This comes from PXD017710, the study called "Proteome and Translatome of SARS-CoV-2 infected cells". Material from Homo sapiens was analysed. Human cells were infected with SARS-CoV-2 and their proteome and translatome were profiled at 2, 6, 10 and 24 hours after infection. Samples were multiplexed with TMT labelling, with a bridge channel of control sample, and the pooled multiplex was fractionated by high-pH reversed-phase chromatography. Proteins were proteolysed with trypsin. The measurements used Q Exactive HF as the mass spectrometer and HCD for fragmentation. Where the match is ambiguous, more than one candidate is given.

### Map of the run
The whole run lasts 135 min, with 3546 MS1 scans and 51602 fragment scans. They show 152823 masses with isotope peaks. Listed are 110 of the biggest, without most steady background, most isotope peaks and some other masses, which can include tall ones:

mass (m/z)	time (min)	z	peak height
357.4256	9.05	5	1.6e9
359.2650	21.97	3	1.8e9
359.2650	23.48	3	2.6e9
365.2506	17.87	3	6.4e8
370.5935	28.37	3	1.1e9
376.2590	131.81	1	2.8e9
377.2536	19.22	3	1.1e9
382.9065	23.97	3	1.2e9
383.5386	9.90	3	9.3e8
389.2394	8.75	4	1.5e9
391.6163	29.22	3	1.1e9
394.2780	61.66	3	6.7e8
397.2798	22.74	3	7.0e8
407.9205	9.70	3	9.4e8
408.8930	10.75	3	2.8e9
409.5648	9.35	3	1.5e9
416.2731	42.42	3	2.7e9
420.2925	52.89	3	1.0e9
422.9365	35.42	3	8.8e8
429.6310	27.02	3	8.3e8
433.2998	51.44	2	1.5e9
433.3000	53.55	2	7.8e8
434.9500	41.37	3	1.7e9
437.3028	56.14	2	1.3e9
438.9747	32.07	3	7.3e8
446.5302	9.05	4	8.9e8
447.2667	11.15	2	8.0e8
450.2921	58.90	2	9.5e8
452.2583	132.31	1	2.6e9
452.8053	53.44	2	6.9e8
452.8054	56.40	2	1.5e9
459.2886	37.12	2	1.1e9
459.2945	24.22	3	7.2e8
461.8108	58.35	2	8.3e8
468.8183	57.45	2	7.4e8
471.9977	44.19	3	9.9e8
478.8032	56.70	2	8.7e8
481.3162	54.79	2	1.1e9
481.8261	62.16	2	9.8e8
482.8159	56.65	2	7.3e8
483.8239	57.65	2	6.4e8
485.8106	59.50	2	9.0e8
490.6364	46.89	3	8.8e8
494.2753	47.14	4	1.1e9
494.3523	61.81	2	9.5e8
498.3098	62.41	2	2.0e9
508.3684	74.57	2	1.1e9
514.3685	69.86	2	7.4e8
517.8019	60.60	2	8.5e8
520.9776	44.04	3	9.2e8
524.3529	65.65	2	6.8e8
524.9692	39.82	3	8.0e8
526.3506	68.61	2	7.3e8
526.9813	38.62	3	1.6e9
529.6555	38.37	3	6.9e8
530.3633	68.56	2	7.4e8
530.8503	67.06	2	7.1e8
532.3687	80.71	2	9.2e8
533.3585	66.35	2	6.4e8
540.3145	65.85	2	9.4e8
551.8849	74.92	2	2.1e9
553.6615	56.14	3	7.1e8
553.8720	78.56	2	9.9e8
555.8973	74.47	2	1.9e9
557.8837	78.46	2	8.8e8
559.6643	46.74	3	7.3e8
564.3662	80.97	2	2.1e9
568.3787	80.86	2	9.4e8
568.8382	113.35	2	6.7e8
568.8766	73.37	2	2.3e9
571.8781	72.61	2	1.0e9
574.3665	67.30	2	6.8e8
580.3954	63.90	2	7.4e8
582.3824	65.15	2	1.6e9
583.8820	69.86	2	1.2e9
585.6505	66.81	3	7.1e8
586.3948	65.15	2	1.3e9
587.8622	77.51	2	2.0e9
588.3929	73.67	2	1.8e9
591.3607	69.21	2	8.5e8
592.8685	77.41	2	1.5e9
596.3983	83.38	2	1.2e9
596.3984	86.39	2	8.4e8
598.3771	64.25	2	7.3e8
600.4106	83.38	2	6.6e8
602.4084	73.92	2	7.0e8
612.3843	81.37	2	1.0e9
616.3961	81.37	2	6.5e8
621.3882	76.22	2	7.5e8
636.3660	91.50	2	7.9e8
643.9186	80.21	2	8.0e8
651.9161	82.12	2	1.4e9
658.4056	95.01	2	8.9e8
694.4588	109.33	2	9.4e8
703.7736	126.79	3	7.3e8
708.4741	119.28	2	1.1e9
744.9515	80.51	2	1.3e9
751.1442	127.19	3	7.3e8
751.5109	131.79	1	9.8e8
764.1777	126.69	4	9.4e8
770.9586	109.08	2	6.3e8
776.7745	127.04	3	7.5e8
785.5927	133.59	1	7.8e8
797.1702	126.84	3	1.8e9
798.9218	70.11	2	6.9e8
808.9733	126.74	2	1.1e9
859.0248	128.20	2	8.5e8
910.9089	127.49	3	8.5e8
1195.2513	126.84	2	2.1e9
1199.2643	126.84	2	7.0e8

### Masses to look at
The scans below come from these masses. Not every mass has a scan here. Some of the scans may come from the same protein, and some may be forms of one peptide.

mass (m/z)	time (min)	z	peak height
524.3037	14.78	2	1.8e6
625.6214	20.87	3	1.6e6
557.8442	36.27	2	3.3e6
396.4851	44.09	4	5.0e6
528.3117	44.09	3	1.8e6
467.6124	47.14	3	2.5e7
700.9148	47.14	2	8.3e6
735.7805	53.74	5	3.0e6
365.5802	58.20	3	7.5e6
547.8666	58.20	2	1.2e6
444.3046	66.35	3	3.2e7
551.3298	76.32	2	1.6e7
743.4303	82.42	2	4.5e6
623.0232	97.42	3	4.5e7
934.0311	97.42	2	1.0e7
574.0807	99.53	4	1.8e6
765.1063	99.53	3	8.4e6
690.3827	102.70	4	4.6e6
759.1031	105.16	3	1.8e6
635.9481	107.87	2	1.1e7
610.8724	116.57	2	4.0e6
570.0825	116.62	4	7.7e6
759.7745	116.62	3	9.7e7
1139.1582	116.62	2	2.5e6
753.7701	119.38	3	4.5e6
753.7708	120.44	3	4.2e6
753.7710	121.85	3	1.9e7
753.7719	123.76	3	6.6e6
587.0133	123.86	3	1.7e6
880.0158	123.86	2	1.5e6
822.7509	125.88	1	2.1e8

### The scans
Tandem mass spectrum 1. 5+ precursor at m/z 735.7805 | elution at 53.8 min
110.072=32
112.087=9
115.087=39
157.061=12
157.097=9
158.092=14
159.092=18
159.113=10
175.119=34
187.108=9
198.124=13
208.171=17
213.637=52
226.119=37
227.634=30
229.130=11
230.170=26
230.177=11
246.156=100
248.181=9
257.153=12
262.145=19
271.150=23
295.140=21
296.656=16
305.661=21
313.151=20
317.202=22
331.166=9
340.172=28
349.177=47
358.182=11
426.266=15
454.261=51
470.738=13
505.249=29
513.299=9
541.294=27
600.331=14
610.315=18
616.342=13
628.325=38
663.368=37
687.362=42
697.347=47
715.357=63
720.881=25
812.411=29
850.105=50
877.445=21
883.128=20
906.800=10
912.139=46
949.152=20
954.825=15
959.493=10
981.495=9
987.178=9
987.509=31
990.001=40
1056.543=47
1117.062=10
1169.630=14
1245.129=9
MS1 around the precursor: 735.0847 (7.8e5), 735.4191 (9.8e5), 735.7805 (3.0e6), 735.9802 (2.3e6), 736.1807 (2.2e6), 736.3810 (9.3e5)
Ions assigned: H immonium 110.072 | R-NH3 immonium 112.087 | y1-NH3 158.092 | W immonium 159.092 | internal-SV-CO 159.113 | y1 175.119 | internal-SV 187.108 | internal-PQ-CO 198.124 | internal-PQ 226.119 | b2^2 227.634 | y2-NH3 229.130 | whole tag 230.170 | y2 246.156 | b3-H2O^2 262.145 | b3^2 271.150 | internal-SPQ-H2O 295.140 | b4-H2O^2 305.661 | internal-SPQ 313.151 | b1 317.202 | b5-H2O^2 349.177 | b5^2 358.182 | a2 426.266 | b2 454.261 | b7^2 470.738 | b8-H2O^2 505.249 | a3 513.299 | b3 541.294 | a4 600.331 | b4-H2O 610.315 | y6 616.342 | b4 628.325 | y12^2 663.368 | a5 687.362 | b5-H2O 697.347 | b5 715.357 | y13^2 720.881 | b6 812.411 | y22^3 850.105 | y16^2 877.445 | y23^3 883.128 | y24^3 912.139 | y25^3 954.825 | y9 959.493 | y18-NH3^2 981.495 | y26^3 987.178 | y26^3+i 987.509 | y18^2 990.001 | y10 1056.543 | y11 1169.630
Ranking:
* [+229.1629]-SHSSSPQSVLWNRPQPSEDRLPSQQGLAEAR at M+1 [0.99]
Protein: Phosphatidylinositol-3,5-bisphosphate 3-phosphatase MTMR14 (MTMR14, Q8NCE2)

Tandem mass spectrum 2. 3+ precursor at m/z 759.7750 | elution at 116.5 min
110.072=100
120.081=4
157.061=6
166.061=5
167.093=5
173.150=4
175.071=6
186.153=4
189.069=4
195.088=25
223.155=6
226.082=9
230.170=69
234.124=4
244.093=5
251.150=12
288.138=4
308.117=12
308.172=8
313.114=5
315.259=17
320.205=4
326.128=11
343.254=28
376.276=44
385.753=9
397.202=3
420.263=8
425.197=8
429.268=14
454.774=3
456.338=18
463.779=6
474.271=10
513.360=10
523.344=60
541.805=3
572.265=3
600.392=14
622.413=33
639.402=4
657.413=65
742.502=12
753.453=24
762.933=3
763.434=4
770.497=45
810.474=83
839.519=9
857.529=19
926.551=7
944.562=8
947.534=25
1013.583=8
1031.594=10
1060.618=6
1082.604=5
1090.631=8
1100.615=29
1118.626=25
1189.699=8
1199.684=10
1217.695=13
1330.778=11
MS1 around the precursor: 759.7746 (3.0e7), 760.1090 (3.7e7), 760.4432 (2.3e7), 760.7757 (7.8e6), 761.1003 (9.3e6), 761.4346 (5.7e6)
Ions assigned: H immonium 110.072 | F immonium 120.081 | internal-SS-H2O 157.061 | internal-HG-CO 167.093 | internal-SS 175.071 | internal-GM 189.069 | internal-HG 195.088 | internal-LH-CO 223.155 | whole tag 230.170 | internal-LH 251.150 | internal-GMV 288.138 | internal-LHG 308.172 | a1 315.259 | internal-HGM 326.128 | b1 343.254 | y1 376.276 | internal-HGMV 425.197 | b2 456.338 | y6^2 474.271 | b3 513.360 | y2 523.344 | b4 600.392 | y3 622.413 | b5-H2O 639.402 | b5 657.413 | a6 742.502 | y4 753.453 | b14^2 762.933 | b14^2+i 763.434 | b6 770.497 | y5 810.474 | b7-H2O 839.519 | b7 857.529 | b8-H2O 926.551 | b8 944.562 | y6 947.534 | b9-H2O 1013.583 | b9 1031.594 | y7 1060.618 | a10 1090.631 | b10-H2O 1100.615 | b10 1118.626 | a11 1189.699 | b11-H2O 1199.684 | b11 1217.695 | b12 1330.778
Ranking:
* [+229.1629]-ILGSGISSSSVLHGMVFK[+229.1629] [0.99]
Protein: T-complex protein 1 subunit theta (CCT8, P50990)

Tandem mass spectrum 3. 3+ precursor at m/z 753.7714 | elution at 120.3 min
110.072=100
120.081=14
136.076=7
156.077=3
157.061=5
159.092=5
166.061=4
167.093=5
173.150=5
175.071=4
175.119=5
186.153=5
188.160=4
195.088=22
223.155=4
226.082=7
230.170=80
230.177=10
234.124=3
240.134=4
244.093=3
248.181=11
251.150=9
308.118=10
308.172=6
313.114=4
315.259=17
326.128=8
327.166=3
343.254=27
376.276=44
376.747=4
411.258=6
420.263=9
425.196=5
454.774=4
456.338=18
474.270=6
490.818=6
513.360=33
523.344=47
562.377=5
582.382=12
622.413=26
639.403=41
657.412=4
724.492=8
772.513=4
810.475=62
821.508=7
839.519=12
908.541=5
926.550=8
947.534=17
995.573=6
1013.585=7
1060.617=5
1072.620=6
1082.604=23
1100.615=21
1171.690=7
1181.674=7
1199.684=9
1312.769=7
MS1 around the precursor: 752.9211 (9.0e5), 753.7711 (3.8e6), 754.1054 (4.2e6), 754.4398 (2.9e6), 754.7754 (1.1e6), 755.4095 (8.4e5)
Relative to scan 2, this peptide measures about 18.01 Da lighter. Shared peaks include scan 2's b3, y1, y2, y3, y5, y6, y6^2 and y7. Moved by the same mass: that scan's b4 to 582.382, b5 to 639.403, b7 to 839.519, b8 to 926.550, b9 to 1013.585.
Ions assigned: H immonium 110.072 | F immonium 120.081 | internal-SS-H2O 157.061 | internal-HG-CO 167.093 | internal-SS 175.071 | internal-HG 195.088 | internal-LH-CO 223.155 | whole tag 230.170 | internal-LGS[-18.0106] 240.134 | internal-LH 251.150 | internal-LHG 308.172 | a1 315.259 | internal-HGM 326.128 | internal-S[-18.0106]GIS 327.166 | b1 343.254 | y1 376.276 | internal-HGMV 425.196 | b2 456.338 | y6^2 474.270 | b3 513.360 | y2 523.344 | b4 582.382 | y3 622.413 | b5 639.403 | y5 810.475 | b7-H2O 821.508 | b7 839.519 | b8-H2O 908.541 | b8 926.550 | y6 947.534 | b9-H2O 995.573 | b9 1013.585 | y7 1060.617 | a10 1072.620 | b10-H2O 1082.604 | b10 1100.615 | a11 1171.690 | b11-H2O 1181.674 | b11 1199.684 | b12 1312.769
Ranking:
* [+229.1629]-ILGS[-18.0106]GISSSSVLHGMVFK[+229.1629] [0.70]
* [+229.1629]-ILGSGIS[-18.0106]SSSVLHGMVFK[+229.1629] [0.15]
The peaks do not settle the modification site.
Protein: T-complex protein 1 subunit theta (CCT8, P50990)

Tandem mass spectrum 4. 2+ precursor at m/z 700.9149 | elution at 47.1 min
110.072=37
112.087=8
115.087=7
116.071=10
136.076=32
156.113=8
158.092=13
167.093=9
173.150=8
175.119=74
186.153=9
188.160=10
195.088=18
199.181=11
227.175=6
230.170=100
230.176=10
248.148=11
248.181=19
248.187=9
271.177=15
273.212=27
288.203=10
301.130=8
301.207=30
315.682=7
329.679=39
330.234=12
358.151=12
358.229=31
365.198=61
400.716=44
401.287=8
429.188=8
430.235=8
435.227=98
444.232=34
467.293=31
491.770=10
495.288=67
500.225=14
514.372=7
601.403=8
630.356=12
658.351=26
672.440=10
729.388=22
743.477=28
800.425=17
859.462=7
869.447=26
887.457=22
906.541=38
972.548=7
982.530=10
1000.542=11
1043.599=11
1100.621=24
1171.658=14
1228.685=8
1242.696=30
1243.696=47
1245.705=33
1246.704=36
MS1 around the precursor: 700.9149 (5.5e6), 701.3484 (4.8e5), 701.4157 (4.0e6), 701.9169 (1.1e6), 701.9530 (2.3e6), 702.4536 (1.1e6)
Ions assigned: H immonium 110.072 | R-NH3 immonium 112.087 | Y immonium 136.076 | y1-NH3 158.092 | internal-GH-CO 167.093 | y1 175.119 | internal-GH 195.088 | internal-II-CO 199.181 | internal-II 227.175 | whole tag 230.170 | y2-NH3 271.177 | a1 273.212 | y2 288.203 | internal-HY 301.130 | b1 301.207 | a2 330.234 | internal-GHY 358.151 | b2 358.229 | b5^2 365.198 | b6^2 400.716 | y3 401.287 | internal-GHYA 429.188 | b7-H2O^2 435.227 | b7^2 444.232 | a3 467.293 | b8-H2O^2 491.770 | b3 495.288 | y4 514.372 | y5 601.403 | a4 630.356 | b4 658.351 | y6 672.440 | b5 729.388 | y7 743.477 | b6 800.425 | a7 859.462 | b7-H2O 869.447 | b7 887.457 | y8 906.541 | a8 972.548 | b8-H2O 982.530 | b8 1000.542 | y9 1043.599 | y10 1100.621
Ranking:
* [+229.1629]-AGHYAASIIIR [0.99]
Protein: Adenosine kinase (ADK, P55263)

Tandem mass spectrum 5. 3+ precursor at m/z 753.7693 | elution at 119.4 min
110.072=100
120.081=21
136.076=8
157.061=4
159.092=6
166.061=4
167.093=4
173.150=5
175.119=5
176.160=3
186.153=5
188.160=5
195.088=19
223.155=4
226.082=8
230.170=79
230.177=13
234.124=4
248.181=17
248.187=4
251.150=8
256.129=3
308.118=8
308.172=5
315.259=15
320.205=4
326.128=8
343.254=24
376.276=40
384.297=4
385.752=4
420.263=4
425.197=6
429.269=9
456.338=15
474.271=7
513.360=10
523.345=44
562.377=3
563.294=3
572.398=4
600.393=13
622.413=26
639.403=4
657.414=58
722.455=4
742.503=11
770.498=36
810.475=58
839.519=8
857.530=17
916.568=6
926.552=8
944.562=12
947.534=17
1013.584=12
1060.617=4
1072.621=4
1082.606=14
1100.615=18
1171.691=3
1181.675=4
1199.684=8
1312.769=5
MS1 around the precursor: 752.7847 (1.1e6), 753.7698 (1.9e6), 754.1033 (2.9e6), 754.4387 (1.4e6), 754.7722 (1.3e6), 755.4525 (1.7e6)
Against scan 2, the neutral mass is about 18.02 Da lighter. Shared peaks include that scan's b8, y1, y2, y3, y5, y6, y6^2 and y7. Moved by the same mass: that scan's b9 to 1013.584, b10 to 1100.615, b11 to 1199.684, b12 to 1312.769.
Ions assigned: H immonium 110.072 | F immonium 120.081 | internal-SS[-18.0106] 157.061 | internal-HG-CO 167.093 | internal-HG 195.088 | internal-LH-CO 223.155 | whole tag 230.170 | internal-LH 251.150 | internal-S[-18.0106]SV 256.129 | internal-LHG 308.172 | a1 315.259 | internal-HGM 326.128 | b1 343.254 | y1 376.276 | internal-HGMV 425.197 | b2 456.338 | y6^2 474.271 | b3 513.360 | y2 523.345 | a4 572.398 | b4 600.393 | y3 622.413 | b5-H2O 639.403 | b5 657.414 | a6 742.503 | b6 770.498 | y5 810.475 | b7-H2O 839.519 | b7 857.530 | a8 916.568 | b8-H2O 926.552 | b8 944.562 | y6 947.534 | b9 1013.584 | y7 1060.617 | a10 1072.621 | b10-H2O 1082.606 | b10 1100.615 | a11 1171.691 | b11-H2O 1181.675 | b11 1199.684 | b12 1312.769
Ranking:
* [+229.1629]-ILGSGISSS[-18.0106]SVLHGMVFK[+229.1629] [0.55]
* [+229.1629]-ILGSGISSSS[-18.0106]VLHGMVFK[+229.1629] [0.30]
* [+229.1629]-ILGSGISS[-18.0106]SSVLHGMVFK[+229.1629] [0.05]
The peaks do not settle the modification site.
Protein: T-complex protein 1 subunit theta (CCT8, P50990)

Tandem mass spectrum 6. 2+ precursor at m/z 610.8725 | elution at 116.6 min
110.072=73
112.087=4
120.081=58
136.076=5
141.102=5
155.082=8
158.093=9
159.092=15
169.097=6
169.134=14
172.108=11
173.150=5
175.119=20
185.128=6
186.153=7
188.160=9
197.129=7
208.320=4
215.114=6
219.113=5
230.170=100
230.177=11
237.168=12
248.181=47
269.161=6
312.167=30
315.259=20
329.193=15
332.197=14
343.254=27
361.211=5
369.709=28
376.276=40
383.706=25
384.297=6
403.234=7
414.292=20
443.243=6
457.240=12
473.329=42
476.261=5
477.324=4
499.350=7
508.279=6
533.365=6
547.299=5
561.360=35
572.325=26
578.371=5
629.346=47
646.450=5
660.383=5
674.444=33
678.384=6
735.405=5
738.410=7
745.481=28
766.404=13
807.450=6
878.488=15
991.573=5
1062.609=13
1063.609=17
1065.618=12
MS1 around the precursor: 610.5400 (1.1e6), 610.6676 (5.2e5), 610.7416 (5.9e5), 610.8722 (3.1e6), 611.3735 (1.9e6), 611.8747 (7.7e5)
Ions assigned: R-NH3 immonium 112.087 | F immonium 120.081 | y1-NH3 158.093 | y1 175.119 | y2-NH3 215.114 | whole tag 230.170 | y3-NH3 312.167 | a1 315.259 | y3 329.193 | internal-AFL 332.197 | b1 343.254 | internal-AFLA 403.234 | b2 414.292 | y4 476.261 | a3 533.365 | y5 547.299 | b3 561.360 | a4 646.450 | y6 660.383 | b4 674.444 | b5 745.481 | y7 807.450 | y8 878.488
Ranking:
* [+229.1629]-LAFLAFPGR [0.99]
Protein: Glycolipid transfer protein domain-containing protein 2 (GLTPD2, A6NH11)

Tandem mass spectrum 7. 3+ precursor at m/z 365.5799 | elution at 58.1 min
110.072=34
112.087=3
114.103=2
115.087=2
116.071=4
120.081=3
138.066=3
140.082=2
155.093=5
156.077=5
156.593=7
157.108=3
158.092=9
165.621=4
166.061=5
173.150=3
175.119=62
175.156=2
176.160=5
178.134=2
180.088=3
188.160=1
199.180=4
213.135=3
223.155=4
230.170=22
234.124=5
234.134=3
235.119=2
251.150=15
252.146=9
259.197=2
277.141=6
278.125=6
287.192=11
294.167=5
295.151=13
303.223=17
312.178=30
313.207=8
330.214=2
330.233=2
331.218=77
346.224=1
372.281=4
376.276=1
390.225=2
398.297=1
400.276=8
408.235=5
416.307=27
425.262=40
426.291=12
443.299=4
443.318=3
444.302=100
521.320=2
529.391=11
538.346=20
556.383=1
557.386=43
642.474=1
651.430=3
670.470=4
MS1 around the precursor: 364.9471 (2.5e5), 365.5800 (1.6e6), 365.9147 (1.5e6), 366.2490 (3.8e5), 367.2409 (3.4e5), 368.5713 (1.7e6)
Ions assigned: H immonium 110.072 | R-NH3 immonium 112.087 | y2^2 156.593 | y1-H2O 157.108 | y1-NH3 158.092 | y1 175.119 | y3^2 213.135 | internal-LH-CO 223.155 | whole tag 230.170 | internal-LH 251.150 | y2-H2O 294.167 | y2-NH3 295.151 | a1 303.223 | y2 312.178 | b1 331.218 | y3-NH3 408.235 | a2 416.307 | y3 425.262 | b2-H2O 426.291 | b2 444.302 | y4-NH3 521.320 | a3 529.391 | y4 538.346 | b3 557.386 | a4 642.474 | y5 651.430 | b4 670.470
Ranking:
* [+229.1629]-TLLLLHR [0.95]
Protein: Glycolipid transfer protein domain-containing protein 2 (GLTPD2, A6NH11) (or a close relative)

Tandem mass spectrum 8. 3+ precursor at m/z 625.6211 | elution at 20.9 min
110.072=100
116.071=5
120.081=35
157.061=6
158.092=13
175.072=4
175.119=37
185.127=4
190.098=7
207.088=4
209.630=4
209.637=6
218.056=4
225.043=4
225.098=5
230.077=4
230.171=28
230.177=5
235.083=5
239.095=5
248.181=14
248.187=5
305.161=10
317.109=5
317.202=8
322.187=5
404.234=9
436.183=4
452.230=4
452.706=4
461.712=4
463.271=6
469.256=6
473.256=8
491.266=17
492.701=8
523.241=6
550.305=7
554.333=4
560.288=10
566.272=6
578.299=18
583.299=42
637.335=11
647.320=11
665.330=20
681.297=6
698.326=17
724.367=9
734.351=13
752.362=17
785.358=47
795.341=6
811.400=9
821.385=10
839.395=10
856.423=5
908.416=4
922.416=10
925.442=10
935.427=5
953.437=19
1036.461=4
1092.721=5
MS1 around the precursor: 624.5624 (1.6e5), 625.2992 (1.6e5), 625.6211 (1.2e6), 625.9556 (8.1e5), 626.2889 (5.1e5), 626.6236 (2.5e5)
Ions assigned: H immonium 110.072 | F immonium 120.081 | internal-SS-H2O 157.061 | y1-NH3 158.092 | internal-SS 175.072 | y1 175.119 | internal-HS-H2O 207.088 | internal-HS 225.098 | internal-DN 230.077 | whole tag 230.171 | y2-NH3 305.161 | internal-SDN 317.109 | b1 317.202 | y2 322.187 | b2 404.234 | y3-NH3 452.230 | y7-H2O^2 452.706 | y7^2 461.712 | a3 463.271 | y3 469.256 | b3-H2O 473.256 | b3 491.266 | a4 550.305 | b4-H2O 560.288 | y4-NH3 566.272 | b4 578.299 | y4 583.299 | a5 637.335 | b5-H2O 647.320 | b5 665.330 | y5-NH3 681.297 | y5 698.326 | a6 724.367 | b6-H2O 734.351 | b6 752.362 | y6 785.358 | a7 811.400 | b7-H2O 821.385 | b7 839.395 | y7 922.416 | a8 925.442 | b8-H2O 935.427 | b8 953.437 | y8 1036.461
Ranking:
* [+229.1629]-SSSSSSSNHSDNFFR [0.99]
Protein: Phosphatidylinositol-3,5-bisphosphate 3-phosphatase MTMR14 (MTMR14, Q8NCE2)

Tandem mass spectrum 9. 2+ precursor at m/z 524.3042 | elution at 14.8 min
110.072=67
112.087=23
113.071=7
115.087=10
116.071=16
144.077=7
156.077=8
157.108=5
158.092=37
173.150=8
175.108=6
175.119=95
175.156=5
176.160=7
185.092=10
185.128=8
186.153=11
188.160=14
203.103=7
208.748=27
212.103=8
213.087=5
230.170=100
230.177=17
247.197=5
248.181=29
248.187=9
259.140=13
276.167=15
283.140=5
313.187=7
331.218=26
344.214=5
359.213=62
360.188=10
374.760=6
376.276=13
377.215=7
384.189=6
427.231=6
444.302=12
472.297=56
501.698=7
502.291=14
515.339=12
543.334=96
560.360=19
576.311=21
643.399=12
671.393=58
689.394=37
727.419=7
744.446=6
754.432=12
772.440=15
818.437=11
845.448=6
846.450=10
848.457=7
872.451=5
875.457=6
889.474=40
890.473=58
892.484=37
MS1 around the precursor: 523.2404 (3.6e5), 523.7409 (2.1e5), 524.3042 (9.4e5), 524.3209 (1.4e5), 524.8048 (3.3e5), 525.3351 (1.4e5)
Ions assigned: R-NH3 immonium 112.087 | y1-H2O 157.108 | y1-NH3 158.092 | internal-TT-CO 175.108 | y1 175.119 | internal-TT-H2O 185.092 | internal-LA 185.128 | internal-TT 203.103 | whole tag 230.170 | y2-NH3 259.140 | y2 276.167 | internal-LAQ 313.187 | a1 331.218 | b1 359.213 | y3-NH3 360.188 | y3 377.215 | a2 444.302 | b2 472.297 | a3 515.339 | b3 543.334 | y5 576.311 | a4 643.399 | b4 671.393 | y6 689.394 | a5 744.446 | b5-H2O 754.432 | b5 772.440
Ranking:
* [+229.1629]-ELAQTTR [0.99]
Protein: T-complex protein 1 subunit theta (CCT8, P50990)

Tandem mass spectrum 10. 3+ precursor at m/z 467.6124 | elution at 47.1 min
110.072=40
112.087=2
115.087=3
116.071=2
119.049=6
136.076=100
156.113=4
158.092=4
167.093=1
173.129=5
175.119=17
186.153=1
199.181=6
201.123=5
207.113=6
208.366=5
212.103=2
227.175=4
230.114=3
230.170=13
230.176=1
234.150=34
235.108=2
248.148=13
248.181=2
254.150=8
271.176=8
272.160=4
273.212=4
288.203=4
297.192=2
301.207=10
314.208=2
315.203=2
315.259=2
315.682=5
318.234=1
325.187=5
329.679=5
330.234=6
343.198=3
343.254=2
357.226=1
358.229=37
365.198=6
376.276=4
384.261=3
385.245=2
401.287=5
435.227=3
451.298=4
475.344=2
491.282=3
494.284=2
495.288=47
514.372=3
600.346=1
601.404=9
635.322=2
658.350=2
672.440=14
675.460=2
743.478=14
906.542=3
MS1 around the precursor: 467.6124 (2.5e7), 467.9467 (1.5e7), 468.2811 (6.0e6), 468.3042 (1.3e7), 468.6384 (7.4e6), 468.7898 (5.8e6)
The same neutral mass as scan 4, at another charge and at about the same time. Recurring here: scan 4's y1, y2, y3, y4, y5, y6, y7 and y8.
Ions assigned: H immonium 110.072 | R-NH3 immonium 112.087 | Y immonium 136.076 | y1-NH3 158.092 | internal-SI-CO 173.129 | y1 175.119 | internal-II-CO 199.181 | internal-SI 201.123 | internal-YA-CO 207.113 | internal-AAS-H2O 212.103 | internal-II 227.175 | internal-AAS 230.114 | whole tag 230.170 | internal-YA 235.108 | b3^2 248.148 | internal-ASI-H2O 254.150 | y2-NH3 271.176 | internal-ASI 272.160 | a1 273.212 | y2 288.203 | b1 301.207 | internal-SII 314.208 | b4^2 329.679 | a2 330.234 | internal-AASI 343.198 | b2 358.229 | b5^2 365.198 | y3-NH3 384.261 | internal-ASII 385.245 | y3 401.287 | b7-H2O^2 435.227 | b3 495.288 | y4 514.372 | y5 601.404 | b4 658.350 | y6 672.440 | y7 743.478 | y8 906.542
Ranking:
* [+229.1629]-AGHYAASIIIR [0.99]
Protein: Adenosine kinase (ADK, P55263)

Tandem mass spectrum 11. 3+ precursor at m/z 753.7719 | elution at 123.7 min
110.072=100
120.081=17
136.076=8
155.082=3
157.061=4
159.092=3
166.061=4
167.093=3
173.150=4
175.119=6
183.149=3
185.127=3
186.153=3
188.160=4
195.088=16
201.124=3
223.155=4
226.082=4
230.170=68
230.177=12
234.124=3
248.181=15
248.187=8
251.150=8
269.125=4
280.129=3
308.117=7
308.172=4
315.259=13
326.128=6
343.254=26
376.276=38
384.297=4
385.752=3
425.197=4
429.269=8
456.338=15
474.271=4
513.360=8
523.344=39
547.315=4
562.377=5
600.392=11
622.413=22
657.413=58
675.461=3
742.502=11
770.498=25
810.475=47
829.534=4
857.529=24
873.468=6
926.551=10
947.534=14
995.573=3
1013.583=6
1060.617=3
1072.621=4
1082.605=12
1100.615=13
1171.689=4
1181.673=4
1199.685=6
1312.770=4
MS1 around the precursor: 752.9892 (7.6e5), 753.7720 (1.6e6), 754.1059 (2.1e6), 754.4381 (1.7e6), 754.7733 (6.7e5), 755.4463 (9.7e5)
Relative to scan 2, the neutral mass is about 18.01 Da lighter. Recurring here: scan 2's b7, y1, y2, y3, y5, y6, y6^2 and y7. Moved by the same mass: that scan's b8 to 926.551, b9 to 1013.583, b10 to 1100.615, b11 to 1199.685, b12 to 1312.770.
Ions assigned: H immonium 110.072 | F immonium 120.081 | internal-SS[-18.0106] 157.061 | internal-HG-CO 167.093 | internal-HG 195.088 | internal-IS 201.124 | internal-LH-CO 223.155 | whole tag 230.170 | internal-LH 251.150 | internal-LHG 308.172 | a1 315.259 | internal-HGM 326.128 | b1 343.254 | y1 376.276 | internal-HGMV 425.197 | b2 456.338 | y6^2 474.271 | b3 513.360 | y2 523.344 | b4 600.392 | y3 622.413 | b5 657.413 | a6 742.502 | b6 770.498 | y5 810.475 | a7 829.534 | b7 857.529 | b8 926.551 | y6 947.534 | b9-H2O 995.573 | b9 1013.583 | y7 1060.617 | a10 1072.621 | b10-H2O 1082.605 | b10 1100.615 | a11 1171.689 | b11-H2O 1181.673 | b11 1199.685 | b12 1312.770
Ranking:
* [+229.1629]-ILGSGISS[-18.0106]SSVLHGMVFK[+229.1629] [0.55]
* [+229.1629]-ILGSGISSS[-18.0106]SVLHGMVFK[+229.1629] [0.30]
* none of these [0.15]
The peaks do not settle the modification site.
Protein: T-complex protein 1 subunit theta (CCT8, P50990)

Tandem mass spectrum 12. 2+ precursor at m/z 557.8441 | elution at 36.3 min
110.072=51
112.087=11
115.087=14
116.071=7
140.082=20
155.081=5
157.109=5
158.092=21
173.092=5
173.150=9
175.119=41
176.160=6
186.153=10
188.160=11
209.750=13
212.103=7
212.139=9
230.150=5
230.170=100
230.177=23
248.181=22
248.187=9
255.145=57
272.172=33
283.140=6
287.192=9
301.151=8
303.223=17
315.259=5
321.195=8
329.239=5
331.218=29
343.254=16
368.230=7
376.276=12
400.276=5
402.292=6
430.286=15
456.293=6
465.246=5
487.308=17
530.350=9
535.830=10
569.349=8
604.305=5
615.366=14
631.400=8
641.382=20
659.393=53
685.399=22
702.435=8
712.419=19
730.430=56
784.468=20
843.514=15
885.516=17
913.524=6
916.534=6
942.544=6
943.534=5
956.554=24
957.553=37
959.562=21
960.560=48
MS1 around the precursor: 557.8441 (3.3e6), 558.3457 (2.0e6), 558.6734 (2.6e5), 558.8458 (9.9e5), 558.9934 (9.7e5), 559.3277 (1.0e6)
Ions assigned: R-NH3 immonium 112.087 | internal-AT-H2O 155.081 | y1-H2O 157.109 | y1-NH3 158.092 | internal-AT 173.092 | y1 175.119 | whole tag 230.170 | y2-NH3 255.145 | y2 272.172 | internal-GATA 301.151 | a1 303.223 | b1 331.218 | y3-NH3 368.230 | a2 402.292 | b2 430.286 | y4 456.293 | b3 487.308 | a5 631.400 | b5-H2O 641.382 | b5 659.393 | y7 685.399 | a6 702.435 | b6-H2O 712.419 | b6 730.430 | y8 784.468 | b7 843.514
Ranking:
* [+229.1629]-TVGATALPR [0.99]
Protein: T-complex protein 1 subunit theta (CCT8, P50990)

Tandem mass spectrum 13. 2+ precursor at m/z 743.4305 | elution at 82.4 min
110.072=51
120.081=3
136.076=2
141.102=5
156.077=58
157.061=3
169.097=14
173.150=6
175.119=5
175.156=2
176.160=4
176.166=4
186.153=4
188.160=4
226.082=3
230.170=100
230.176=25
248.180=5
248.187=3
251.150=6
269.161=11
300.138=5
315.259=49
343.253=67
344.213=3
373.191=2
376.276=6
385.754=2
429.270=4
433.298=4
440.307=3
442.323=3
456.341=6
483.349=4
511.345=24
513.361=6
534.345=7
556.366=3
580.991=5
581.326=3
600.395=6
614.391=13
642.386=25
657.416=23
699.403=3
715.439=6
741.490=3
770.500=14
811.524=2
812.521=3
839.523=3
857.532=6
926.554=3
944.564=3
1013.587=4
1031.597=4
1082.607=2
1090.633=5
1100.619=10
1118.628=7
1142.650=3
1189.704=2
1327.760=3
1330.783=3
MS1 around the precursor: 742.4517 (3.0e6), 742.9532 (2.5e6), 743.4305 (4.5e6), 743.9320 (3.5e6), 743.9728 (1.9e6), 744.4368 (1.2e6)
Relative to scan 2, this peptide measures about 791.46 Da lighter. Shared peaks include scan 2's b4, b5, b6, b7, b8, b9, b10 and b12. Shifted by that mass: scan 2's y6 to 156.077 (y1 here), y7 to 269.161 (y2 here).
Ions assigned: H immonium 110.072 | y1 156.077 | whole tag 230.170 | y2-H2O 251.150 | y2 269.161 | a1 315.259 | b1 343.253 | b2 456.341 | b3 513.361 | b4 600.395 | b5 657.416 | b6 770.500 | b7-H2O 839.523 | b7 857.532 | b8-H2O 926.554 | b8 944.564 | b9-H2O 1013.587 | b9 1031.597 | a10 1090.633 | b10-H2O 1100.619 | b10 1118.628 | b12 1330.783
Ranking:
* [+229.1629]-ILGSGISSSSVLH [0.99]
Protein: T-complex protein 1 subunit theta (CCT8, P50990)

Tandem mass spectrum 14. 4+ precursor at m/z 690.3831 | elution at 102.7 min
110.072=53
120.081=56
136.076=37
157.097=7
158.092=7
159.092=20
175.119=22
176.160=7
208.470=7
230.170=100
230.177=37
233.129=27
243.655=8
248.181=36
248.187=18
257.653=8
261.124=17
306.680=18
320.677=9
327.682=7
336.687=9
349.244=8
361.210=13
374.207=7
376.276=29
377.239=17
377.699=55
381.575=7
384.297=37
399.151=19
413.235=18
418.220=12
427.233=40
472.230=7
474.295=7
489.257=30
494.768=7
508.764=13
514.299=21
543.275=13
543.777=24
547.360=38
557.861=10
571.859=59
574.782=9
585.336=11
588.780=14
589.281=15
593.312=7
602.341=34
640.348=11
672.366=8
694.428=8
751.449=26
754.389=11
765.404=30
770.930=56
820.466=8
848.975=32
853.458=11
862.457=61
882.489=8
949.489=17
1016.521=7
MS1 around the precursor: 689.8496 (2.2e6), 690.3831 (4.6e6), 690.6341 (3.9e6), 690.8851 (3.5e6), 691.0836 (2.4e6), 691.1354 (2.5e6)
Ions assigned: H immonium 110.072 | F immonium 120.081 | Y immonium 136.076 | internal-VG 157.097 | y1-NH3 158.092 | W immonium 159.092 | y1 175.119 | whole tag 230.170 | internal-PY-CO 233.129 | b2^2 257.653 | internal-PY 261.124 | b4-H2O^2 327.682 | b4^2 336.687 | a1 349.244 | internal-PYL 374.207 | b1 377.239 | b6^3 381.575 | internal-PEGD 399.151 | y3 418.220 | y4-NH3 472.230 | y4 489.257 | b2 514.299 | b6^2 571.859 | b3 585.336 | y5 602.341 | b4 672.366 | y6 765.404 | b10^2 770.930 | b11^2 820.466 | b12^2 848.975 | y7 862.457 | y8 949.489
Ranking:
* [+229.1629]-FHASLK[+229.1629]PEGDVGLSPYLAGWR [0.99]
Protein: Glycolipid transfer protein domain-containing protein 2 (GLTPD2, A6NH11)

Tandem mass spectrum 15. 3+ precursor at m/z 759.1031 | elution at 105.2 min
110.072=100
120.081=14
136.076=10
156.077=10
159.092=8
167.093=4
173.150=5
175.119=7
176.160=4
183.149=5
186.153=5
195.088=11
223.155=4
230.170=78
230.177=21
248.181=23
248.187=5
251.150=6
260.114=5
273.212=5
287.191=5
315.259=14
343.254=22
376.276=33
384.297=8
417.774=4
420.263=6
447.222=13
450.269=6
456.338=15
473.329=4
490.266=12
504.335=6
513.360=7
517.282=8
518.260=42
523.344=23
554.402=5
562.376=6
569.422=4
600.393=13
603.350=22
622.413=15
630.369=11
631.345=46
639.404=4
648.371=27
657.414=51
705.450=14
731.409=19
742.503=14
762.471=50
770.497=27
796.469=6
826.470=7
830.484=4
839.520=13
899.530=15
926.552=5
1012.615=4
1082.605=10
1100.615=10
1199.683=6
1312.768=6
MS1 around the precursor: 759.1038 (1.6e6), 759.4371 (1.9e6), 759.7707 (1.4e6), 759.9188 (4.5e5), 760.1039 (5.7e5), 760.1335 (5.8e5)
Compared with scan 2, this peptide measures about 2.02 Da lighter. Recurring here: that scan's b2, b3, b4, b5, b6, y1, y2 and y3.
Ions assigned: H immonium 110.072 | F immonium 120.081 | internal-HG-CO 167.093 | internal-HG 195.088 | internal-LH-CO 223.155 | whole tag 230.170 | internal-LH 251.150 | a1 315.259 | b1 343.254 | y1 376.276 | b2 456.338 | b3 513.360 | y2 523.344 | b4 600.393 | y3 622.413 | b5-H2O 639.404 | b5 657.414 | y4-CH4SO 705.450 | a6 742.503 | y5-CH4SO 762.471 | b6 770.497 | y5 826.470 | b7 839.520 | y6-CH4SO 899.530 | b8 926.552 | y7-CH4SO 1012.615 | b10-H2O 1082.605 | b10 1100.615 | b11 1199.683 | b12 1312.768
Ranking:
* [+229.1629]-ILGSGIS[-18.0106]SSSVLHGM[+15.9949]VFK[+229.1629] [0.75]
* [+229.1629]-ILGSGISS[-18.0106]SSVLHGM[+15.9949]VFK[+229.1629] [0.05]
* none of these [0.20]
The peaks do not settle the modification site.
Protein: T-complex protein 1 subunit theta (CCT8, P50990), if the peptide is right

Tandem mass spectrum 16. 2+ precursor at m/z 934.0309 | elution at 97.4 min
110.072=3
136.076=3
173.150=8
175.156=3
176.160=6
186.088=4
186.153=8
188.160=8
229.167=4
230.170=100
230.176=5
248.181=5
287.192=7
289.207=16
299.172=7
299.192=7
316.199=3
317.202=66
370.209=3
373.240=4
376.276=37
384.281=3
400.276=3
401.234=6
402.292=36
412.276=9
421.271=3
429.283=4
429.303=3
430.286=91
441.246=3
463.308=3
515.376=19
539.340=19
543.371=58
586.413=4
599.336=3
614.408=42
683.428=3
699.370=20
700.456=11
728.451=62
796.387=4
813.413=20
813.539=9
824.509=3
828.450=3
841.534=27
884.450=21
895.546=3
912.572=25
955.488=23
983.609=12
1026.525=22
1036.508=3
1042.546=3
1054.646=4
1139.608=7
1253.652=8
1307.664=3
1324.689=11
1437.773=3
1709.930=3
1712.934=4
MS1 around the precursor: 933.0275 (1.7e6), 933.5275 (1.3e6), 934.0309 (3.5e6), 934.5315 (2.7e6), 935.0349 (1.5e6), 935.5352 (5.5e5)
Ions assigned: Y immonium 136.076 | internal-AN 186.088 | whole tag 230.170 | a1 289.207 | internal-IAN 299.172 | b1 317.202 | internal-ANLA 370.209 | y1 376.276 | a2 402.292 | b2-H2O 412.276 | b2 430.286 | a3 515.376 | y2 539.340 | b3 543.371 | a4 586.413 | b4 614.408 | y3 699.370 | a5 700.456 | b5 728.451 | y4-NH3 796.387 | y4 813.413 | a6 813.539 | b6-NH3 824.509 | b6 841.534 | y5 884.450 | b7-NH3 895.546 | b7 912.572 | y6 955.488 | b8 983.609 | y7 1026.525 | b9 1054.646 | y8 1139.608 | y9 1253.652 | y10-NH3 1307.664 | y10 1324.689 | y11 1437.773
Ranking:
* [+229.1629]-SLIANLAAANC[+57.0215]YK[+229.1629] [0.99]
Protein: Adenosine kinase (ADK, P55263)

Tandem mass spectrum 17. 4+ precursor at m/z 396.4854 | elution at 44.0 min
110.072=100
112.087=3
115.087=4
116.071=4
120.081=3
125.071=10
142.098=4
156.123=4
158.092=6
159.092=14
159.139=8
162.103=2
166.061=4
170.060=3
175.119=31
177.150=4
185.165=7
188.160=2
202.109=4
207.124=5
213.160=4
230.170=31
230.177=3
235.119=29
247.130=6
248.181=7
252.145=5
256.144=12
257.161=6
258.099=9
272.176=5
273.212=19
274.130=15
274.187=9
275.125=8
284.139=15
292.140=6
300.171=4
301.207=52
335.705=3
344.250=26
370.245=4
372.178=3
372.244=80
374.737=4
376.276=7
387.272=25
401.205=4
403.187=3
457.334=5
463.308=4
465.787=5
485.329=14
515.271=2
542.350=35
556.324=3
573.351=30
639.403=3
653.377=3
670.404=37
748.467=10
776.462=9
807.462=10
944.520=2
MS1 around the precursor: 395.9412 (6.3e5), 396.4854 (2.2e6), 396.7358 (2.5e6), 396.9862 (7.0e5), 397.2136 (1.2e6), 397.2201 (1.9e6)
Ions assigned: H immonium 110.072 | R-NH3 immonium 112.087 | y1-NH3 158.092 | W immonium 159.092 | y1 175.119 | internal-LV-CO 185.165 | internal-PH-CO 207.124 | internal-LV 213.160 | whole tag 230.170 | internal-PH 235.119 | internal-HH-CO 247.130 | internal-PW-CO 256.144 | y2-NH3 257.161 | internal-WL-CO 272.176 | a1 273.212 | y2 274.187 | internal-HH 275.125 | internal-PW 284.139 | internal-GPH 292.140 | internal-WL 300.171 | b1 301.207 | y5^2 335.705 | a2 344.250 | y3-NH3 370.245 | internal-PHH 372.178 | b2 372.244 | y3 387.272 | a3 457.334 | b3 485.329 | b4 542.350 | y4-NH3 556.324 | y4 573.351 | b5 639.403 | y5-NH3 653.377 | y5 670.404 | a6 748.467 | b6 776.462 | y6 807.462 | y7 944.520
Ranking:
* [+229.1629]-AALGPHHPWLVR [0.99]
Protein: Glycolipid transfer protein domain-containing protein 2 (GLTPD2, A6NH11)

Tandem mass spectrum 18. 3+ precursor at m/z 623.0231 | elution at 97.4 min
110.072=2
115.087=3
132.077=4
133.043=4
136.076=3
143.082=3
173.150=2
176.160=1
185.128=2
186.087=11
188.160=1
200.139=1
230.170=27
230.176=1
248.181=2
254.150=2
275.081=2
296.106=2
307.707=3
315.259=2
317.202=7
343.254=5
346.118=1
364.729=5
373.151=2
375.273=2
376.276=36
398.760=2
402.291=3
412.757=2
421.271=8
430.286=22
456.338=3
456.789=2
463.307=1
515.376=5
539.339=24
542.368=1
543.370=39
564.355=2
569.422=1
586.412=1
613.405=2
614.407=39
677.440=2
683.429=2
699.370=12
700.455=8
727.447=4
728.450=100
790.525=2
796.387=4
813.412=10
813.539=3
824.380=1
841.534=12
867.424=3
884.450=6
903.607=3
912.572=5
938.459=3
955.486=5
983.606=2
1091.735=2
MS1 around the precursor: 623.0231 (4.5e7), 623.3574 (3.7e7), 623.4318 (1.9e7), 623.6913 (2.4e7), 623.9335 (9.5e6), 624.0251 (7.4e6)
Same neutral mass as scan 16, at another charge and at about the same time. The peaks in common include that scan's b7, b8, y1, y2, y3, y4, y5 and y6.
Ions assigned: internal-AA-CO 115.087 | C(cam) immonium 133.043 | Y immonium 136.076 | internal-AA 143.082 | internal-IA 185.128 | internal-AN 186.087 | whole tag 230.170 | internal-NC[+57.0215] 275.081 | b1 317.202 | internal-ANC[+57.0215] 346.118 | y1 376.276 | a2 402.291 | b2 430.286 | a3 515.376 | y2 539.339 | b3 543.370 | a4 586.412 | b4 614.407 | y3 699.370 | a5 700.455 | b5 728.450 | y4-NH3 796.387 | y4 813.412 | a6 813.539 | b6 841.534 | y5-NH3 867.424 | y5 884.450 | b7 912.572 | y6-NH3 938.459 | y6 955.486 | b8 983.606
Ranking:
* [+229.1629]-SLIANLAAANC[+57.0215]YK[+229.1629] [0.99]
Protein: Adenosine kinase (ADK, P55263)

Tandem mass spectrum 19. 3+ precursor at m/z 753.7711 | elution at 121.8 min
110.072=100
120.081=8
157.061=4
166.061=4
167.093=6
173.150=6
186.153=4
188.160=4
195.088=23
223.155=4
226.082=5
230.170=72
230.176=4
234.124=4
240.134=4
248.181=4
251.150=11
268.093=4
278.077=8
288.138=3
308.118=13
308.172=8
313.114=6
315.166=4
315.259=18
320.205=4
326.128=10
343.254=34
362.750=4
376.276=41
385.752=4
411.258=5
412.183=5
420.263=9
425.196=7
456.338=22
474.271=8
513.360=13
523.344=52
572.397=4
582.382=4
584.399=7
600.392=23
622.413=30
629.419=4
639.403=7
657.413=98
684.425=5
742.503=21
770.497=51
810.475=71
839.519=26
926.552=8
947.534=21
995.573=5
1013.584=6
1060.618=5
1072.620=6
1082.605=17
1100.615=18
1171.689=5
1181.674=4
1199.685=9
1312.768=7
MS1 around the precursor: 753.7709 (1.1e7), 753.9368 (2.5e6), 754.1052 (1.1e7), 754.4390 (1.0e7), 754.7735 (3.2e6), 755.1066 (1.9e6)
Against scan 2, the neutral mass is about 18.01 Da lighter. Shared peaks include scan 2's b6, y1, y2, y3, y5, y6, y6^2 and y7. Shifted by that mass: that scan's b7 to 839.519, b8 to 926.552, b9 to 1013.584, b10 to 1100.615, b11 to 1199.685.
Ions assigned: H immonium 110.072 | F immonium 120.081 | internal-S[-18.0106]S 157.061 | internal-HG-CO 167.093 | internal-HG 195.088 | internal-LH-CO 223.155 | whole tag 230.170 | internal-GIS[-18.0106] 240.134 | internal-LH 251.150 | internal-GMV 288.138 | internal-LHG 308.172 | internal-LGSG 315.166 | a1 315.259 | internal-HGM 326.128 | b1 343.254 | y1 376.276 | internal-HGMV 425.196 | b2 456.338 | y6^2 474.271 | b3 513.360 | y2 523.344 | a4 572.397 | b4-H2O 582.382 | b4 600.392 | y3 622.413 | a5 629.419 | b5-H2O 639.403 | b5 657.413 | a6 742.503 | b6 770.497 | y5 810.475 | b7 839.519 | b8 926.552 | y6 947.534 | b9-H2O 995.573 | b9 1013.584 | y7 1060.618 | a10 1072.620 | b10-H2O 1082.605 | b10 1100.615 | a11 1171.689 | b11-H2O 1181.674 | b11 1199.685 | b12 1312.768
Ranking:
* [+229.1629]-ILGSGIS[-18.0106]SSSVLHGMVFK[+229.1629] [0.80]
* [+229.1629]-ILGSGISS[-18.0106]SSVLHGMVFK[+229.1629] [0.05]
* none of these [0.15]
The peaks do not settle the modification site.
Protein: T-complex protein 1 subunit theta (CCT8, P50990)

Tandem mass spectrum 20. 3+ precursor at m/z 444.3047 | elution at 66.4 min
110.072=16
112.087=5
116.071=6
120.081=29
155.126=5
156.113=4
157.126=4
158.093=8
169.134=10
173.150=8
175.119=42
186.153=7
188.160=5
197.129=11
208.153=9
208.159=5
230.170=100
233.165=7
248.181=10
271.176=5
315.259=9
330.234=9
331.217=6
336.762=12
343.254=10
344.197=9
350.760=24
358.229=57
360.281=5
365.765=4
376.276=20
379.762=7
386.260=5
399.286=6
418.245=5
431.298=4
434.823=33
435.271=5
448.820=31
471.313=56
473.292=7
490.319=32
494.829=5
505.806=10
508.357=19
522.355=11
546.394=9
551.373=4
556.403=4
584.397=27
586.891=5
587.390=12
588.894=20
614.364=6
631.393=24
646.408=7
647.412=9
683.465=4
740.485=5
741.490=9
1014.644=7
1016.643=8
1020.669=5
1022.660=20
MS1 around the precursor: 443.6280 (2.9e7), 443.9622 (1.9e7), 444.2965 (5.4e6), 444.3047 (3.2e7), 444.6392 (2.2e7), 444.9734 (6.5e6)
Ions assigned: R-NH3 immonium 112.087 | F immonium 120.081 | y1-NH3 158.093 | y1 175.119 | whole tag 230.170 | y2-NH3 271.176 | a1 315.259 | b1 343.254 | internal-PVF 344.197 | b2^2 350.760 | b3^2 399.286 | y3-NH3 418.245 | y3 435.271 | b4^2 448.820 | y6^2 494.829 | b5^2 522.355 | y5-NH3 614.364 | y5 631.393
Ranking:
* [+229.1629]-LK[+229.1629]PVFIR [0.99]
Protein: Microfibrillar-associated protein 1 (MFAP1, P55081)
Likely co-fragmented peptide: [+229.1629]-QLIVGVNK[+229.1629], charge 3, m/z 443.63; its peaks: y1 376.276 | b2 471.313 | y2 490.319 | b3 584.397 | y4 646.408 | b4 683.465 | b5 740.485

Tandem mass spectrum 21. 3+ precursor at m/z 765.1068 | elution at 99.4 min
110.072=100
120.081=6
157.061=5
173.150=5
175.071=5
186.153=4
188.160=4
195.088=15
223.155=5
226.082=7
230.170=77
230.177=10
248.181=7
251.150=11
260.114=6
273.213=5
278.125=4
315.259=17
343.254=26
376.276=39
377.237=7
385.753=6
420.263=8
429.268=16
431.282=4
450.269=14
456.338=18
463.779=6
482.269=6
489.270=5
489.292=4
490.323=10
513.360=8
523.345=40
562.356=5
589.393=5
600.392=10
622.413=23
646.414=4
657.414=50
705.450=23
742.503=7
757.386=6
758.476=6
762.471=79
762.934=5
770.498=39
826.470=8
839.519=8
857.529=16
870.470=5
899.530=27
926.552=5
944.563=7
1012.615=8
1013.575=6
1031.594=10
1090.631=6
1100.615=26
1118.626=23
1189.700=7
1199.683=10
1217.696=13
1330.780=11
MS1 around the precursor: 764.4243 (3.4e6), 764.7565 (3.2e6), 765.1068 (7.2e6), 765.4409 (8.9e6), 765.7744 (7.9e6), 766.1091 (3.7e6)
Against scan 2, the neutral mass is about 16.00 Da heavier. Recurring here: scan 2's b9, b10, b11, b12, b14^2, y1, y2 and y3. Shifted by that mass, divided by the ion's charge: scan 2's y5 to 826.470, y6^2 to 482.269.
Ions assigned: H immonium 110.072 | F immonium 120.081 | internal-SS-H2O 157.061 | internal-SS 175.071 | internal-HG 195.088 | internal-LH-CO 223.155 | whole tag 230.170 | internal-LH 251.150 | a1 315.259 | b1 343.254 | y1 376.276 | y6-CH4SO^2 450.269 | b2 456.338 | y6^2 482.269 | b3 513.360 | y2 523.345 | b4 600.392 | y3 622.413 | b5 657.414 | y4-CH4SO 705.450 | a6 742.503 | y5-CH4SO 762.471 | b14^2 762.934 | b6 770.498 | y5 826.470 | b7-H2O 839.519 | b7 857.529 | y6-CH4SO 899.530 | b8-H2O 926.552 | b8 944.563 | y7-CH4SO 1012.615 | b9-H2O 1013.575 | b9 1031.594 | a10 1090.631 | b10-H2O 1100.615 | b10 1118.626 | a11 1189.700 | b11-H2O 1199.683 | b11 1217.696 | b12 1330.780
Ranking:
* [+229.1629]-ILGSGISSSSVLHGM[+15.9949]VFK[+229.1629] [0.99]
Protein: T-complex protein 1 subunit theta (CCT8, P50990)

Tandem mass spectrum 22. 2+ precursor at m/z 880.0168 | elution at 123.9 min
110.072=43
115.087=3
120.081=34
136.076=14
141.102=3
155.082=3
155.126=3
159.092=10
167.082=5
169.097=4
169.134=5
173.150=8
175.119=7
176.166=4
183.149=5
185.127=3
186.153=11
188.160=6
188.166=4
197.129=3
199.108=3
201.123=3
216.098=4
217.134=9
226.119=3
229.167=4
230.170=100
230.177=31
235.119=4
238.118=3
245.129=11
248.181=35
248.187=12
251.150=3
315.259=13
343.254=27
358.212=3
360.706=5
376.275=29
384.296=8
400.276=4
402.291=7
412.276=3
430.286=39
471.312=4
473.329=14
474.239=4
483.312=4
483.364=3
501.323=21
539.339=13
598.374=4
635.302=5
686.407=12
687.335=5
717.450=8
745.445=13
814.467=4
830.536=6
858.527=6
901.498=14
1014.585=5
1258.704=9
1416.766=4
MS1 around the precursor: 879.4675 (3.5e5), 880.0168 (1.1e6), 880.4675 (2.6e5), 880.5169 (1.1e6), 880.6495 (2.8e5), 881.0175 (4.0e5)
Ions assigned: F immonium 120.081 | Y immonium 136.076 | internal-AP-CO 141.102 | internal-AP 169.097 | internal-IS 201.123 | internal-SQ 216.098 | internal-PF-CO 217.134 | whole tag 230.170 | internal-PF 245.129 | a1 315.259 | b1 343.254 | internal-PFI 358.212 | y1 376.275 | a2 402.291 | b2-H2O 412.276 | b2 430.286 | a3 473.329 | b3-H2O 483.312 | b3 501.323 | y2 539.339 | b4 598.374 | y3 686.407 | a5 717.450 | b5 745.445 | y4 814.467 | a6 830.536 | b6 858.527 | y5 901.498 | y6 1014.585 | y8 1258.704 | y10 1416.766
Ranking:
* [+229.1629]-LSAPFISQFYK[+229.1629] [0.99]
Protein: Adenosine kinase (ADK, P55263)

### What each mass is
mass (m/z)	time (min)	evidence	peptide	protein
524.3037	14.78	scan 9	[+229.1629]-ELAQTTR	CCT8
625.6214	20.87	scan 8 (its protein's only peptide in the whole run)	[+229.1629]-SSSSSSSNHSDNFFR	MTMR14 (rests on one peptide)
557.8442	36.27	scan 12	[+229.1629]-TVGATALPR	CCT8
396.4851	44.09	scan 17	[+229.1629]-AALGPHHPWLVR	GLTPD2
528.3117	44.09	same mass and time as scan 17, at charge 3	[+229.1629]-AALGPHHPWLVR	GLTPD2
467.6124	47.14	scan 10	[+229.1629]-AGHYAASIIIR	ADK
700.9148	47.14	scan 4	[+229.1629]-AGHYAASIIIR	ADK
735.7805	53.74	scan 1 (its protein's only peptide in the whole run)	[+229.1629]-SHSSSPQSVLWNRPQPSEDRLPSQQGLAEAR at M+1	MTMR14 (rests on one peptide)
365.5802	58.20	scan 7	[+229.1629]-TLLLLHR	GLTPD2 (or a close relative)
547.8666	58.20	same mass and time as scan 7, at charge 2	[+229.1629]-TLLLLHR	GLTPD2 (or a close relative)
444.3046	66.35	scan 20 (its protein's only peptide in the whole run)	[+229.1629]-LK[+229.1629]PVFIR	MFAP1 (rests on one peptide)
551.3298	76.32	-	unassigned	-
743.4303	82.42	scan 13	[+229.1629]-ILGSGISSSSVLH	CCT8
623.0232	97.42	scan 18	[+229.1629]-SLIANLAAANC[+57.0215]YK[+229.1629]	ADK
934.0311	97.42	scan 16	[+229.1629]-SLIANLAAANC[+57.0215]YK[+229.1629]	ADK
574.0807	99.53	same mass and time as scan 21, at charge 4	[+229.1629]-ILGSGISSSSVLHGM[+15.9949]VFK[+229.1629]	CCT8
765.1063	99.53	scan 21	[+229.1629]-ILGSGISSSSVLHGM[+15.9949]VFK[+229.1629]	CCT8
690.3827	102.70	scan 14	[+229.1629]-FHASLK[+229.1629]PEGDVGLSPYLAGWR	GLTPD2
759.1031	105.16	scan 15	[+229.1629]-ILGSGIS[-18.0106]SSSVLHGM[+15.9949]VFK[+229.1629] (uncertain)	CCT8, if the peptide is right
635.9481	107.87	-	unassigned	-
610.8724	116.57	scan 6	[+229.1629]-LAFLAFPGR	GLTPD2
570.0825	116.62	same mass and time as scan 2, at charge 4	[+229.1629]-ILGSGISSSSVLHGMVFK[+229.1629]	CCT8
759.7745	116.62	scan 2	[+229.1629]-ILGSGISSSSVLHGMVFK[+229.1629]	CCT8
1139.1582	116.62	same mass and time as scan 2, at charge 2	[+229.1629]-ILGSGISSSSVLHGMVFK[+229.1629]	CCT8
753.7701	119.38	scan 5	[+229.1629]-ILGSGISSS[-18.0106]SVLHGMVFK[+229.1629] (site uncertain)	CCT8
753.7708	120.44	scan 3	[+229.1629]-ILGS[-18.0106]GISSSSVLHGMVFK[+229.1629] (site uncertain)	CCT8
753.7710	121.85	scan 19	[+229.1629]-ILGSGIS[-18.0106]SSSVLHGMVFK[+229.1629] (site uncertain)	CCT8
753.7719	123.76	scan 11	[+229.1629]-ILGSGISS[-18.0106]SSVLHGMVFK[+229.1629] (site uncertain)	CCT8
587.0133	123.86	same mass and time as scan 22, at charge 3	[+229.1629]-LSAPFISQFYK[+229.1629]	ADK
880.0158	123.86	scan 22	[+229.1629]-LSAPFISQFYK[+229.1629]	ADK
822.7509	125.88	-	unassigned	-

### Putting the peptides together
- Scans 1 and 8: 2 peptides of Phosphatidylinositol-3,5-bisphosphate 3-phosphatase MTMR14 (MTMR14, Q8NCE2). These scans cover residues 481-526 of its 650 residues.
- Scans 2, 3, 5, 9, 11, 12, 13, 19 and 21: 4 peptides of T-complex protein 1 subunit theta (CCT8, P50990). These scans cover residues 38-44, 207-224 and 327-335 of its 548 residues. Scan 15 may belong here too.
- Scans 4, 10, 16, 18 and 22: 3 peptides of Adenosine kinase (ADK, P55263). These scans cover residues 150-162, 214-224 and 339-349 of its 362 residues.
- Scans 6, 7, 14 and 17: 4 peptides of Glycolipid transfer protein domain-containing protein 2 (GLTPD2, A6NH11). These scans cover residues 89-109, 182-188, 220-231 and 236-244 of its 291 residues. 1 of the peptides could also come from a close relative.